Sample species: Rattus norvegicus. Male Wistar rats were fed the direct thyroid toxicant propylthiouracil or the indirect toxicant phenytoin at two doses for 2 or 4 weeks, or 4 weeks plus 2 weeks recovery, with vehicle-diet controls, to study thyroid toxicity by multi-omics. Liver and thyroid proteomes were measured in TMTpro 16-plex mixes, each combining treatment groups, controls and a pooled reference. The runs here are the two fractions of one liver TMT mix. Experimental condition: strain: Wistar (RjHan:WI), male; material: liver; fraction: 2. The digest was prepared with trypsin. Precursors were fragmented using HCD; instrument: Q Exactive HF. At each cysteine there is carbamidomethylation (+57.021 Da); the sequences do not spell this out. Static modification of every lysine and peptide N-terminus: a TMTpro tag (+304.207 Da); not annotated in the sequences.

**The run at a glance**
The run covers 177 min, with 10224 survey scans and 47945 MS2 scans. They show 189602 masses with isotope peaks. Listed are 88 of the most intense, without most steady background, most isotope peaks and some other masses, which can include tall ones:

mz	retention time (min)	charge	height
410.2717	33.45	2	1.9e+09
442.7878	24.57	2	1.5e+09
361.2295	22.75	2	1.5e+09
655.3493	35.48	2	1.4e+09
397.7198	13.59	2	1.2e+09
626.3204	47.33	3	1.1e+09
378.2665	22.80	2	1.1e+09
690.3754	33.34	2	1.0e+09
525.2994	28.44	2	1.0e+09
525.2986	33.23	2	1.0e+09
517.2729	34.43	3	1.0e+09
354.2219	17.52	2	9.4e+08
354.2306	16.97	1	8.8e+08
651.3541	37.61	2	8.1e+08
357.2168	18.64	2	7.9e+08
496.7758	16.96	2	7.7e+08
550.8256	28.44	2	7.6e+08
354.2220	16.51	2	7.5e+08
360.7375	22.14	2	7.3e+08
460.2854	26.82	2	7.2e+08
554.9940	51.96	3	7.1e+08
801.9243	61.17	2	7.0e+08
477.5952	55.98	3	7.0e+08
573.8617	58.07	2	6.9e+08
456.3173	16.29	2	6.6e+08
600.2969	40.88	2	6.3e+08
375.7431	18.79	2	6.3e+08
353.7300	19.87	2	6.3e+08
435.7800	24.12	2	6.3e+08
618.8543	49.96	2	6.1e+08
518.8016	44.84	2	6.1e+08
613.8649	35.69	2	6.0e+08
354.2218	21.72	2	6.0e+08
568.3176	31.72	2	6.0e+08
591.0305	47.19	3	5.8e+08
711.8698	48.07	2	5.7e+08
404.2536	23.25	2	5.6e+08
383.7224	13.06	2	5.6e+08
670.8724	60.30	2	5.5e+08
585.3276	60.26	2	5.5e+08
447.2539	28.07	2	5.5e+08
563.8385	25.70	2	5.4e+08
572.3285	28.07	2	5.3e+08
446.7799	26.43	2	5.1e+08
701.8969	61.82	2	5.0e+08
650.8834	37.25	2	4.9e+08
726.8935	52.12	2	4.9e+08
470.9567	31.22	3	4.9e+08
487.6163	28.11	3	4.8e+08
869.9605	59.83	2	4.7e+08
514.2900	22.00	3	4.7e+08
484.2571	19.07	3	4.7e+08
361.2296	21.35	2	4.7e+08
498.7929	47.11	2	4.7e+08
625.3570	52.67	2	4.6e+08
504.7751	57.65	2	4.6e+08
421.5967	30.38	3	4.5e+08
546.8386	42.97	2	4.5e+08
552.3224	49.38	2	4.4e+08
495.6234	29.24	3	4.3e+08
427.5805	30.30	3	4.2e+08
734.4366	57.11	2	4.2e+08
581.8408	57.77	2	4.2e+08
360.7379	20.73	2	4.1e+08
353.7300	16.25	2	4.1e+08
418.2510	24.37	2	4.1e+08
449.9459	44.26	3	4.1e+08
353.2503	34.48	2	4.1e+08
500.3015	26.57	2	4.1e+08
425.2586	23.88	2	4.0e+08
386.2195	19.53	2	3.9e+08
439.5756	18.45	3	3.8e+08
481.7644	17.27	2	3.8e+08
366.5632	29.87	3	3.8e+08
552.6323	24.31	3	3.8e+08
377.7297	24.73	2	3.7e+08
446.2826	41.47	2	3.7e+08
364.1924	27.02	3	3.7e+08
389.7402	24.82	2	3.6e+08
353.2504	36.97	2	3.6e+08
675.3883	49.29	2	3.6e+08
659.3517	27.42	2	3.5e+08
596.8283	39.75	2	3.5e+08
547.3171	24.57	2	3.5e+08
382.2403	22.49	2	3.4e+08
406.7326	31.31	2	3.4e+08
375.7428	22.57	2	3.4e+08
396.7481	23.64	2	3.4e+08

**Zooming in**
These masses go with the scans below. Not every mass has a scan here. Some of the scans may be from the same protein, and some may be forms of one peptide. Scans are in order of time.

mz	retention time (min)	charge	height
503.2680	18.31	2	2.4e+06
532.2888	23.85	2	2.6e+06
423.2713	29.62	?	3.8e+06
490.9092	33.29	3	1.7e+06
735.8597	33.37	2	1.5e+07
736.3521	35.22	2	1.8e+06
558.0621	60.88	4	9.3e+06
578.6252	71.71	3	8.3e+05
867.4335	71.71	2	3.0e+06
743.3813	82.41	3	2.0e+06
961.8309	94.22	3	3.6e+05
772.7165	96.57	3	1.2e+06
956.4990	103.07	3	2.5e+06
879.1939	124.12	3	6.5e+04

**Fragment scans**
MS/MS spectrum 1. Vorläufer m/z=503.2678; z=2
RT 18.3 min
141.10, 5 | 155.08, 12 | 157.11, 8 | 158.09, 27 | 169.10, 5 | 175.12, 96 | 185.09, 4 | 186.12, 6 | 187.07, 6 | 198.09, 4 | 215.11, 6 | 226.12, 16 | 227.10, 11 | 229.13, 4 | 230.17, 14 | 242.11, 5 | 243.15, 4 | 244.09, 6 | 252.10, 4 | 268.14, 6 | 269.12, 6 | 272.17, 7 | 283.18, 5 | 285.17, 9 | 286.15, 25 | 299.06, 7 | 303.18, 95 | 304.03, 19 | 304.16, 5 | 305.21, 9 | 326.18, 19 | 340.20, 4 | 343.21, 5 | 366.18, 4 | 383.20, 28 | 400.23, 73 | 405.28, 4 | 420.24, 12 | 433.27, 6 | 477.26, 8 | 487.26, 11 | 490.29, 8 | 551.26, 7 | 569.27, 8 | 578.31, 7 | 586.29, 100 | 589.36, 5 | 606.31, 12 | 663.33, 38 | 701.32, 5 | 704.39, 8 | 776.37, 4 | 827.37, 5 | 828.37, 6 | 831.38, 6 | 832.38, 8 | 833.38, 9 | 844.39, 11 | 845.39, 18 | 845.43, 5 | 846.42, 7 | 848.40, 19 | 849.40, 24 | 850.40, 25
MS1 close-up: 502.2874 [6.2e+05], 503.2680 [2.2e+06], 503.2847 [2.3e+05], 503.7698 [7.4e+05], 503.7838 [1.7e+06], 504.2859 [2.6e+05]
Marked peaks: 175.12 [y1 +R], 343.21 [y3 +PA], 400.23 [y4 +G], 586.29 [y6 +GE], 420.24 [b1 +D], 477.26 [b2 +G], 606.31 [b3 +E], 663.33 [b4 +G], 157.11 [y1-H2O], 158.09 [y1-NH3], 229.13 [y2-NH3], 326.18 [y3-NH3], 383.20 [y4-NH3], 569.27 [y6-NH3], 578.31 [a3], 141.10 [int(PA-CO)], 155.08 [int(GP)], 169.10 [int(PA)], 187.07 [int(GE)], 226.12 [int(GPA)], 244.09 [int(GEG)], 305.21 [cleaved tag]
Proposed peptide: DGEGPAR, 0.98
From: Inactive C-alpha-formylglycine-generating enzyme 2 (Sumf2, A6J0P7)

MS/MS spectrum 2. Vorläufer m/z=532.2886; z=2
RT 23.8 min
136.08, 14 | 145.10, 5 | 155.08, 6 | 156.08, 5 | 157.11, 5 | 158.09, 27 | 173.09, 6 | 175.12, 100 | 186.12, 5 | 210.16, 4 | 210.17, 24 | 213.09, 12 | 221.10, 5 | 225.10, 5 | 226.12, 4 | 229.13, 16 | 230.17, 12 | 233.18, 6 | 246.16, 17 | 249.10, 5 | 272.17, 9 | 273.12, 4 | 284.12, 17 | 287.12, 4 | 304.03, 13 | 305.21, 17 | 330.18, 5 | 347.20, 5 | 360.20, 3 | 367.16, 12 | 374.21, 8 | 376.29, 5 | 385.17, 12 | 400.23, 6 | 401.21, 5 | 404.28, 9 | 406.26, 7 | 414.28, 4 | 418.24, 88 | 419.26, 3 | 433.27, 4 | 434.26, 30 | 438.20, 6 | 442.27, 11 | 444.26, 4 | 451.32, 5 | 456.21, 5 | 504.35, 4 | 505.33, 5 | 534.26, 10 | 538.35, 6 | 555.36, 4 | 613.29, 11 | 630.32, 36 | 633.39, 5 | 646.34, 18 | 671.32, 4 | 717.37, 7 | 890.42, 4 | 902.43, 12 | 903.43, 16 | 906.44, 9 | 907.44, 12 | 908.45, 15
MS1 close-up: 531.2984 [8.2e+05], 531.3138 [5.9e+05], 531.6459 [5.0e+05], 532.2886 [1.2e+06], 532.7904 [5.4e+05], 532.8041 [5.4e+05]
Marked peaks: 175.12 [y1 +R], 246.16 [y2 +A], 347.20 [y3 +T], 418.24 [y4 +A], 630.32 [y6 +PD], 434.26 [b1 +E], 646.34 [b3 +PD], 717.37 [b4 +A], 157.11 [y1-H2O], 158.09 [y1-NH3], 229.13 [y2-NH3], 330.18 [y3-NH3], 400.23 [y4-H2O], 401.21 [y4-NH3], 613.29 [y6-NH3], 406.26 [a1], 145.10 [int(AT-CO)], 155.08 [int(AT-H2O)], 173.09 [int(AT)], 213.09 [int(PD)], 284.12 [int(PDA)], 385.17 [int(PDAT)], 456.21 [int(PDATA)], 305.21 [cleaved tag]
Proposed peptide: EPDATAR, 0.98
From: CCA tRNA nucleotidyltransferase 1, mitochondrial (Trnt1, Q4VBH2)

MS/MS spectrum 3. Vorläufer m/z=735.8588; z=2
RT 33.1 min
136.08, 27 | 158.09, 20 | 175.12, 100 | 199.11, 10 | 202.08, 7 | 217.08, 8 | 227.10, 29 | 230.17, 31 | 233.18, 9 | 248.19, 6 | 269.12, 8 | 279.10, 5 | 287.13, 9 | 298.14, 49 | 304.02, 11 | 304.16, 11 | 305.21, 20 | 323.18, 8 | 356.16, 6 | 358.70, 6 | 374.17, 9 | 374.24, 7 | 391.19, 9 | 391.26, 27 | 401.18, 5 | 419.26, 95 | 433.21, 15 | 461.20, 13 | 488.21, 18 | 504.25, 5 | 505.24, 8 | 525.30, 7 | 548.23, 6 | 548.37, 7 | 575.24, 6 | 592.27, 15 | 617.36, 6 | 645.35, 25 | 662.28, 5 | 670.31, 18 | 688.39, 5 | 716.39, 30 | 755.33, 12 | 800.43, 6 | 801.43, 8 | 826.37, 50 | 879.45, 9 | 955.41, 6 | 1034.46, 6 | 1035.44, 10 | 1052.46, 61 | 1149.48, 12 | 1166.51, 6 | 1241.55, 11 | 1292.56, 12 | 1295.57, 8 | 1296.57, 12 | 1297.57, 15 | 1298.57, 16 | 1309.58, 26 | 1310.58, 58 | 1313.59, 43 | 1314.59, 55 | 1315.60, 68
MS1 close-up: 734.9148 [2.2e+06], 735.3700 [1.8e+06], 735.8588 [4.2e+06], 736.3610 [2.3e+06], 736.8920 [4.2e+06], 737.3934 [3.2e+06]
Marked peaks: 175.12 [y1 +R], 304.16 [y2 +E], 391.19 [y3 +S], 505.24 [y4 +N], 592.27 [y5 +S], 755.33 [y6 +Y], 826.37 [y7 +A], 955.41 [y8 +E], 1052.46 [y9 +P], 419.26 [b1 +N], 645.35 [b3 +PE], 716.39 [b4 +A], 879.45 [b5 +Y], 158.09 [y1-NH3], 287.13 [y2-NH3], 374.17 [y3-NH3], 488.21 [y4-NH3], 575.24 [y5-NH3], 1034.46 [y9-H2O], 1035.44 [y9-NH3], 391.26 [a1], 617.36 [a3], 688.39 [a4], 199.11 [int(PE-CO)], 202.08 [int(SN)], 217.08 [int(SE)], 227.10 [int(PE)], 298.14 [int(PEA)], 461.20 [int(PEAY)], 548.23 [int(PEAYS)], 662.28 [int(PEAYSN)], 136.08 [Y immonium], 305.21 [cleaved tag]
Proposed peptide: NPEAYSNSER, 0.99
From: Xylulose kinase (Xylb, Q3MIF4)

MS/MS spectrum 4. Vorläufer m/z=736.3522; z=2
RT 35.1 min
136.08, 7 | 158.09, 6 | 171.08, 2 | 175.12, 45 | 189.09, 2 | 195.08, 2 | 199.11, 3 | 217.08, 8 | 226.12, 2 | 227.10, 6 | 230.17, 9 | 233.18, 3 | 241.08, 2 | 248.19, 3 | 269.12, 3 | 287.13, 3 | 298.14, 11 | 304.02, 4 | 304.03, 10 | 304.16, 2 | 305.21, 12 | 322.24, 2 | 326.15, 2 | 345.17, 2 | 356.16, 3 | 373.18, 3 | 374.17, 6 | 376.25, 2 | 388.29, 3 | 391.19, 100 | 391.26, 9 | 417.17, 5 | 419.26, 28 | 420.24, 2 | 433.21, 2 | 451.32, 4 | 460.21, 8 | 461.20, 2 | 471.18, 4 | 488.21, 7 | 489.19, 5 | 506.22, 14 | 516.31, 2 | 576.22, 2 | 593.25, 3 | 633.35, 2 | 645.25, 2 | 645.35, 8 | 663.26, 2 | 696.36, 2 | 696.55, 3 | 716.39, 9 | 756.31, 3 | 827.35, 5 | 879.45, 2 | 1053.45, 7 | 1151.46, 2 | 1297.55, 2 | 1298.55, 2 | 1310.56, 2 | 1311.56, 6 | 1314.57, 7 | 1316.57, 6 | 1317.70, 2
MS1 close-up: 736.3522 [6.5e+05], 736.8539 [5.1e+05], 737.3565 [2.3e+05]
Relative to scan 3, this peptide measures about 0.99 Da heavier. The peaks in common include scan 3's b1, b3, b4, b5, y1, y2 and y3. Shifted by that mass: scan 3's y4 to 506.22, y5 to 593.25, y6 to 756.31, y7 to 827.35, y9 to 1053.45.
Marked peaks: 175.12 [y1 +R], 304.16 [y2 +E], 391.19 [y3 +S], 506.22 [y4 +N(+0.98)], 593.25 [y5 +S], 756.31 [y6 +Y], 827.35 [y7 +A], 1053.45 [y9 +PE], 419.26 [b1 +N], 516.31 [b2 +P], 645.35 [b3 +E], 716.39 [b4 +A], 879.45 [b5 +Y], 158.09 [y1-NH3], 287.13 [y2-NH3], 373.18 [y3-H2O], 374.17 [y3-NH3], 488.21 [y4-H2O], 489.19 [y4-NH3], 576.22 [y5-NH3], 391.26 [a1], 189.09 [int(SE-CO)], 199.11 [int(PE-CO)], 217.08 [int(SE)], 227.10 [int(PE)], 298.14 [int(PEA)], 461.20 [int(PEAY)], 663.26 [int(PEAYSN(+0.98))], 136.08 [Y immonium], 305.21 [cleaved tag]
Proposed peptide: NPEAYSN(+0.98)SER, 0.99
From: Xylulose kinase (Xylb, Q3MIF4)

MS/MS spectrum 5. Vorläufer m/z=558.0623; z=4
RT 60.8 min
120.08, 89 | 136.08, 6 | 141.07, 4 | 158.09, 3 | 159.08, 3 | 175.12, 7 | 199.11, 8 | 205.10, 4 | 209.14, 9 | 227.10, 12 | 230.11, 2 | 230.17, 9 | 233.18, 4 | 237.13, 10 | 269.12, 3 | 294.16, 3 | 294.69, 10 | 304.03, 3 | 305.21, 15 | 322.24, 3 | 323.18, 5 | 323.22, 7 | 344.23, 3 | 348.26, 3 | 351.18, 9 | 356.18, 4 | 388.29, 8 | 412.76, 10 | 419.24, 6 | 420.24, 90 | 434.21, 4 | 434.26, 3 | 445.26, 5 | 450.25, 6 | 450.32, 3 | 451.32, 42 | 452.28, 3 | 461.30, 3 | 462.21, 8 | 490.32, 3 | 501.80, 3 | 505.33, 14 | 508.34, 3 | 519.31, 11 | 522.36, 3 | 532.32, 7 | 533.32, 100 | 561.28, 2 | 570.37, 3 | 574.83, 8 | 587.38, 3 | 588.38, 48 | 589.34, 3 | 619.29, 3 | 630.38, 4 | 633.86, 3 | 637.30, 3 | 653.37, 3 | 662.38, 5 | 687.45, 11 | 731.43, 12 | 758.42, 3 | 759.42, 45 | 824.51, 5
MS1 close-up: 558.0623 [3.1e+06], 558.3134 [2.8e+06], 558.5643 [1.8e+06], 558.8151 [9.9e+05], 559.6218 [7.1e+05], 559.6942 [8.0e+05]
Marked peaks: 451.32 [y1 +K], 588.38 [y2 +H], 294.69 [y2++], 687.45 [y3 +V], 344.23 [y3++], 824.51 [y4 +H], 412.76 [y4++], 519.31 [y7++ +GGV], 633.86 [y9++ +TQ], 662.38 [y10++ +G], 420.24 [b1 +D], 533.32 [b2 +L], 630.38 [b3 +P], 759.42 [b4 +E], 570.37 [y2-H2O], 574.83 [y8-NH3++], 653.37 [y10-H2O++], 505.33 [a2], 731.43 [a4], 141.07 [int(GT-H2O)], 159.08 [int(GT)], 199.11 [int(PE-CO)], 205.10 [int(FG)], 209.14 [int(VH-CO)], 227.10 [int(PE)], 230.11 [int(TQ)], 237.13 [int(VH)], 294.16 [int(GVH)], 351.18 [int(GGVH)], 120.08 [F immonium], 305.21 [cleaved tag]
Proposed peptide: DLPEFGTQGGVHVHK, 0.99
From: Xylulose kinase (Xylb, Q3MIF4)

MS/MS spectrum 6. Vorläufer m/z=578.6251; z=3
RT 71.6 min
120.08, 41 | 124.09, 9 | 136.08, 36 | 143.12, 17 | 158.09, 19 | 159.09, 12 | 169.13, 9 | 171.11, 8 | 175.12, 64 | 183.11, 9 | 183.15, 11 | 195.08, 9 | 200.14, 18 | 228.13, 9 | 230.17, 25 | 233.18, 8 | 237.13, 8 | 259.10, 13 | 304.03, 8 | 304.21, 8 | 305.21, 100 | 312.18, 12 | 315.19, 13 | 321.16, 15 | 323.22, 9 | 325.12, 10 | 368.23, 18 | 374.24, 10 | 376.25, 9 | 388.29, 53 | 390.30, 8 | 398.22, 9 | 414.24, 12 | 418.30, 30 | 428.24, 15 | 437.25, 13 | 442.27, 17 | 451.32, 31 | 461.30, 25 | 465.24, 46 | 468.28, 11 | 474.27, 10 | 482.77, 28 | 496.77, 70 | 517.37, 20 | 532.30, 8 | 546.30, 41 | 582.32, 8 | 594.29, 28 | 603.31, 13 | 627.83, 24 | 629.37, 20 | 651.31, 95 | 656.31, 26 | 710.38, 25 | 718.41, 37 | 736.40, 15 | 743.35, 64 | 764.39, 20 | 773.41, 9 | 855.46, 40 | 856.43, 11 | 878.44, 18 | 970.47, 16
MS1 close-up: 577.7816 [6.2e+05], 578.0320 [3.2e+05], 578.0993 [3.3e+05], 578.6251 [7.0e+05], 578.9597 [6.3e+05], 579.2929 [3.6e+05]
Marked peaks: 175.12 [y1 +R], 656.31 [y5], 743.35 [y6 +S], 856.43 [y7 +I], 970.47 [y8 +N], 465.24 [b1 +C], 594.29 [b2 +E], 651.31 [b3 +G], 764.39 [b4 +I], 878.44 [b5 +N], 158.09 [y1-NH3], 321.16 [y2-NH3], 437.25 [a1], 736.40 [a4], 259.10 [int(SGN)], 120.08 [F immonium], 136.08 [Y immonium], 305.21 [cleaved tag]
Proposed peptide: CEGINISGNFYR, 0.99
From: Large ribosomal subunit protein uL13 (Rpl13a, P35427)

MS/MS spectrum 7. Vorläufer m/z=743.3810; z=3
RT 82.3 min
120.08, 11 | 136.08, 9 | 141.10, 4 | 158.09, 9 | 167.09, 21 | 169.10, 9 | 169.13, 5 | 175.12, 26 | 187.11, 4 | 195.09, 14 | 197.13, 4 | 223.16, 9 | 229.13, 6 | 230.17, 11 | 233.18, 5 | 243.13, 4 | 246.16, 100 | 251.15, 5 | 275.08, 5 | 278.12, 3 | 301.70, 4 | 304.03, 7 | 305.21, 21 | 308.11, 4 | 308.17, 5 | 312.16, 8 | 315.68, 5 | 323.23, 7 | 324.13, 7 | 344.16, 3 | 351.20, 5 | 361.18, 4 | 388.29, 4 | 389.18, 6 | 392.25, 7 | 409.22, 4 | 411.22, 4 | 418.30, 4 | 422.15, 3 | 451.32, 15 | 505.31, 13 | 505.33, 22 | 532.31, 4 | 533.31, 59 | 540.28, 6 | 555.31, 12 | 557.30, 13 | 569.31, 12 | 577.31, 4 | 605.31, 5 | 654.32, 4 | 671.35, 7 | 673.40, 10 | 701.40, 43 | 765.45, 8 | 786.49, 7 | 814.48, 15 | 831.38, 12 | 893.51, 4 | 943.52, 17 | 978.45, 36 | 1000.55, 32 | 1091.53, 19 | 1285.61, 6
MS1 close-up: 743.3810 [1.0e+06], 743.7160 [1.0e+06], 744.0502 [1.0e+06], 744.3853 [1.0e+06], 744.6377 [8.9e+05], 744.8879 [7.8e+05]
Marked peaks: 175.12 [y1 +R], 246.16 [y2 +A], 361.18 [y3 +D], 557.30 [y5 +PV], 671.35 [y6 +N], 831.38 [y7 +C], 978.45 [y8 +F], 1091.53 [y9 +I], 1285.61 [y11 +GH], 533.31 [b2 +PM], 701.40 [b4 +PA], 814.48 [b5 +L], 943.52 [b6 +E], 1000.55 [b7 +G], 569.31 [b8++ +H], 158.09 [y1-NH3], 229.13 [y2-NH3], 344.16 [y3-NH3], 540.28 [y5-NH3], 654.32 [y6-NH3], 505.31 [a2], 673.40 [a4], 786.49 [a5], 141.10 [int(PA-CO)], 167.09 [int(GH-CO)], 169.10 [int(PA)], 169.13 [int(PV-CO)], 195.09 [int(GH)], 197.13 [int(PV)], 223.16 [int(HI-CO)], 243.13 [int(LE)], 251.15 [int(HI)], 275.08 [int(CN)], 308.11 [int(FC)], 308.17 [int(GHI)], 312.16 [int(PVD)], 324.13 [int(EGH)], 411.22 [int(PALE)], 422.15 [int(FCN)], 605.31 [int(PALEGH)], 120.08 [F immonium], 305.21 [cleaved tag]
Proposed peptide: PMPALEGHIFCNPVDAR, 0.99
From: Xylulose kinase (Xylb, Q3MIF4)

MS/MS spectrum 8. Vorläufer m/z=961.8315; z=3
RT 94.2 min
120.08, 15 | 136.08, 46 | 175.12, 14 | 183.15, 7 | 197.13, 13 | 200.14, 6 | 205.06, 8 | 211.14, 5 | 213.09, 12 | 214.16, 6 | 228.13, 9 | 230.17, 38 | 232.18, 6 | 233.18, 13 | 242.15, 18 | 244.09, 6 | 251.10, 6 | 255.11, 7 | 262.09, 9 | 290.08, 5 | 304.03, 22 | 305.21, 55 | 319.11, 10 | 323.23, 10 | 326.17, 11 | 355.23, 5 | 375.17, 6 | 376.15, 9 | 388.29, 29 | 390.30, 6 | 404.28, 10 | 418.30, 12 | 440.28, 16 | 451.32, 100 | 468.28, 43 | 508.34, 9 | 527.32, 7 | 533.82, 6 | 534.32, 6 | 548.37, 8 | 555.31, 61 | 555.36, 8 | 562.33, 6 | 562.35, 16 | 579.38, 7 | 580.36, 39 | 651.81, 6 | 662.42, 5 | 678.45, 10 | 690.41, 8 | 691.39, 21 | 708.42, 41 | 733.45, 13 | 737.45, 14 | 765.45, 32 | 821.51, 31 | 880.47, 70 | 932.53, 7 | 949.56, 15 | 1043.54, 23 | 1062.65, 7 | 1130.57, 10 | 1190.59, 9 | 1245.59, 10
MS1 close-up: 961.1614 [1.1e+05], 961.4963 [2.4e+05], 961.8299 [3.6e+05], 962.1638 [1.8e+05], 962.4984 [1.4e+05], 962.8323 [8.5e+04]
Marked peaks: 451.32 [y1 +K], 580.36 [y2 +E], 708.42 [y3 +Q], 821.51 [y4 +I], 949.56 [y5 +Q], 1062.65 [y6 +L], 468.28 [b1 +Y], 555.31 [b2 +S], 765.45 [b4 +PI], 880.47 [b5 +D], 1043.54 [b6 +Y], 1130.57 [b7 +S], 1245.59 [b8 +D], 562.35 [y2-H2O], 690.41 [y3-H2O], 691.39 [y3-NH3], 932.53 [y5-NH3], 440.28 [a1], 527.32 [a2], 737.45 [a4], 183.15 [int(PI-CO)], 200.14 [int(NL-CO)], 205.06 [int(GM(+15.99))], 211.14 [int(PI)], 214.16 [int(LQ-CO)], 228.13 [int(NL)], 242.15 [int(LQ)], 251.10 [int(YS)], 262.09 [int(M(+15.99)N)], 319.11 [int(GM(+15.99)N)], 326.17 [int(PID)], 355.23 [int(LLQ)], 375.17 [int(M(+15.99)NL)], 136.08 [Y immonium], 305.21 [cleaved tag]
Proposed peptide: YSPIDYSDGSGM(+15.99)NLLQIQEK isolated at M+1, 0.99
From: Xylulose kinase (Xylb, Q3MIF4)

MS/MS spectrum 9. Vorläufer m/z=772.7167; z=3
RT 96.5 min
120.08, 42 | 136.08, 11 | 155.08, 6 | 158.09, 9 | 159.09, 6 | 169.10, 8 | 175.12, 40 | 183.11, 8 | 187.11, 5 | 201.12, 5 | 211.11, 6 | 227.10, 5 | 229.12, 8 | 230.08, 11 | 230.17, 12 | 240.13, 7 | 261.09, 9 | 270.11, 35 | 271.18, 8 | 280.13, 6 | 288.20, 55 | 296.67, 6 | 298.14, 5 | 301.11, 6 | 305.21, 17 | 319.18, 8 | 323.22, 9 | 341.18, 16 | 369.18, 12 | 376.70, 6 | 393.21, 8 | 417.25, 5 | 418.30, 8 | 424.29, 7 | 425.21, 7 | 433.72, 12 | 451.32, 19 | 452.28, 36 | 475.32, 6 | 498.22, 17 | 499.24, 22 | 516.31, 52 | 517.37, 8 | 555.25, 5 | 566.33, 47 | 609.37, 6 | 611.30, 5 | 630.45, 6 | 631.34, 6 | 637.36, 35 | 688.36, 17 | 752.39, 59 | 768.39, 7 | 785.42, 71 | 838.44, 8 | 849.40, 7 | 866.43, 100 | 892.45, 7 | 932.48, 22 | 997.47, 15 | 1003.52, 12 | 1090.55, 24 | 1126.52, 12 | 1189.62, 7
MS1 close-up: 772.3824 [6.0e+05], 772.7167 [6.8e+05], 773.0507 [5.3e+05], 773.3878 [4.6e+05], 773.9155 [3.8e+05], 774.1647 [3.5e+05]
Marked peaks: 175.12 [y1 +R], 288.20 [y2 +I], 417.25 [y3 +E], 516.31 [y4 +V], 631.34 [y5 +D], 688.36 [y6 +G], 785.42 [y7 +P], 393.21 [y7++], 932.48 [y8 +F], 1003.52 [y9 +A], 1090.55 [y10 +S], 1189.62 [y11 +V], 452.28 [b1 +F], 566.33 [b2 +N], 637.36 [b3 +A], 752.39 [b4 +D], 866.43 [b5 +N], 997.47 [b6 +M], 1126.52 [b7 +E], 158.09 [y1-NH3], 271.18 [y2-NH3], 768.39 [y7-NH3], 849.40 [b5-NH3], 424.29 [a1], 609.37 [a3], 838.44 [a5], 155.08 [int(PG)], 169.10 [int(VS-H2O)], 187.11 [int(VS)], 201.12 [int(EV-CO)], 211.11 [int(EV-H2O)], 229.12 [int(EV)], 230.08 [int(DN)], 261.09 [int(ME)], 270.11 [int(PGD)], 301.11 [int(NAD)], 369.18 [int(PGDV)], 498.22 [int(PGDVE)], 611.30 [int(PGDVEI)], 120.08 [F immonium], 305.21 [cleaved tag]
Proposed peptide: FNADNMEVSAFPGDVEIR isolated at M+1, 0.99
From: Xylulose kinase (Xylb, Q3MIF4)

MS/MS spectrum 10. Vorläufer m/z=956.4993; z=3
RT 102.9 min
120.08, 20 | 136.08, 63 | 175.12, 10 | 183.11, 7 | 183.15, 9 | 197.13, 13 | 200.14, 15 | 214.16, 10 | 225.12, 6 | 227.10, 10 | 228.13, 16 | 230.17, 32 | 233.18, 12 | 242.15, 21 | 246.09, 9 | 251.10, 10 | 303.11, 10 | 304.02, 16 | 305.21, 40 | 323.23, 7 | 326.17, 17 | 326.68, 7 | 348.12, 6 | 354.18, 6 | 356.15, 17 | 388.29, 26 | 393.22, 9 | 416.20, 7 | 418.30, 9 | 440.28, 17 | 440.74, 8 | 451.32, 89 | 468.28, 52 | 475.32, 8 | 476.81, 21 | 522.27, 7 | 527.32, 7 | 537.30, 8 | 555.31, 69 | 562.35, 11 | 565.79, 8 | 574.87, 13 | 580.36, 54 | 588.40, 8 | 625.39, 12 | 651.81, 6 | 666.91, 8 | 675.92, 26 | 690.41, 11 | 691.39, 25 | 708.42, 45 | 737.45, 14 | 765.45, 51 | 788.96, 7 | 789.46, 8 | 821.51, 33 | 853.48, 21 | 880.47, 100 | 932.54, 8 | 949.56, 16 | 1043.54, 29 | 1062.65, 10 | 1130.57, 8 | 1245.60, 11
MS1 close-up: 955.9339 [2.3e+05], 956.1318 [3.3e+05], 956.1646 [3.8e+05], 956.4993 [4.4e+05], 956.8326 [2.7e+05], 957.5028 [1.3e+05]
Marked peaks: 451.32 [y1 +K], 580.36 [y2 +E], 708.42 [y3 +Q], 821.51 [y4 +I], 949.56 [y5 +Q], 1062.65 [y6 +L], 468.28 [b1 +Y], 555.31 [b2 +S], 765.45 [b4 +PI], 880.47 [b5 +D], 1043.54 [b6 +Y], 1130.57 [b7 +S], 1245.60 [b8 +D], 562.35 [y2-H2O], 690.41 [y3-H2O], 691.39 [y3-NH3], 932.54 [y5-NH3], 537.30 [b2-H2O], 440.28 [a1], 527.32 [a2], 737.45 [a4], 200.14 [int(NL-CO)], 214.16 [int(LQ-CO)], 228.13 [int(NL)], 242.15 [int(LQ)], 246.09 [int(MN)], 251.10 [int(YS)], 303.11 [int(GMN)], 326.17 [int(PID)], 416.20 [int(GMNL)], 136.08 [Y immonium], 305.21 [cleaved tag]
Proposed peptide: YSPIDYSDGSGMNLLQIQEK isolated at M+1, 0.99
From: Xylulose kinase (Xylb, Q3MIF4)

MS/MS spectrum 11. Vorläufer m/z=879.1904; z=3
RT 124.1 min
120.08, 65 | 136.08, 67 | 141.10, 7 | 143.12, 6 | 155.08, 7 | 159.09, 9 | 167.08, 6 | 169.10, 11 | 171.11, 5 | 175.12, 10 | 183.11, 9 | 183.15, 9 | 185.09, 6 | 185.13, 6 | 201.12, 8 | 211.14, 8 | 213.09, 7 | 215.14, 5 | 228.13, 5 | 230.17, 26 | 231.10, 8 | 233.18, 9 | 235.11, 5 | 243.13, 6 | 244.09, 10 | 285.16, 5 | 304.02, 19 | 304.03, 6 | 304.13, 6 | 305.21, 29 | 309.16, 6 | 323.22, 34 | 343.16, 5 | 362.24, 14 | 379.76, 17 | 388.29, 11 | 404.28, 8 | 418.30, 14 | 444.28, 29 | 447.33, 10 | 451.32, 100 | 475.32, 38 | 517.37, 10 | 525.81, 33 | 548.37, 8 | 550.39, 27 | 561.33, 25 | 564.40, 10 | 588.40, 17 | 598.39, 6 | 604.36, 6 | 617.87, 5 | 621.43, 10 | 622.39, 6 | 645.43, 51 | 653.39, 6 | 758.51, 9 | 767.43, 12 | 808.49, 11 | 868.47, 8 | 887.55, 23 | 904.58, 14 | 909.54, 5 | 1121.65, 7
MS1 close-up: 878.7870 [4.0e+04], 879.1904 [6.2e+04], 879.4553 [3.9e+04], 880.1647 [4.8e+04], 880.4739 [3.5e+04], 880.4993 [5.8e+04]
Marked peaks: 451.32 [y1 +K], 564.40 [y2 +I], 621.43 [y3 +G], 904.58 [y6 +PSV], 418.30 [b1 +L], 517.37 [b2 +V], 645.43 [b3 +Q], 758.51 [b4 +I], 887.55 [b5 +E], 1121.65 [b7 +YA], 444.28 [y6-NH3++], 228.13 [int(VAG)], 285.16 [int(VAGG)], 136.08 [Y immonium], 305.21 [cleaved tag]
Proposed peptide: LVQIEYALAAVAGGAPSVGIK, 0.99
From: Proteasome subunit alpha type-2 (Psma2, P17220)

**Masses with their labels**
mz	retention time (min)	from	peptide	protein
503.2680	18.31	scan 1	DGEGPAR	Sumf2
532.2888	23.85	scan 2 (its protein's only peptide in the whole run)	EPDATAR	Trnt1 (rests on one peptide)
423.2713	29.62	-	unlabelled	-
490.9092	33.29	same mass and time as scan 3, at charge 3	NPEAYSNSER	Xylb
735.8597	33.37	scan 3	NPEAYSNSER	Xylb
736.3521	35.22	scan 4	NPEAYSN(+0.98)SER	Xylb
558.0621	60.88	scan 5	DLPEFGTQGGVHVHK	Xylb
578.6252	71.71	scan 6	CEGINISGNFYR	Rpl13a
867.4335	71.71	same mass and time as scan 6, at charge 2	CEGINISGNFYR	Rpl13a
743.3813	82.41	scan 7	PMPALEGHIFCNPVDAR	Xylb
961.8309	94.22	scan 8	YSPIDYSDGSGM(+15.99)NLLQIQEK isolated at M+1	Xylb
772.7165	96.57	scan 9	FNADNMEVSAFPGDVEIR isolated at M+1	Xylb
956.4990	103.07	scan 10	YSPIDYSDGSGMNLLQIQEK isolated at M+1	Xylb
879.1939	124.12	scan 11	LVQIEYALAAVAGGAPSVGIK	Psma2

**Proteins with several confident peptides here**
- Scans 3, 4, 5, 7, 8, 9 and 10: 5 peptides of Xylulose kinase (Xylb, Q3MIF4). These scans cover residues 42-56, 183-192, 208-227, 312-328 and 392-409 of its 536 residues.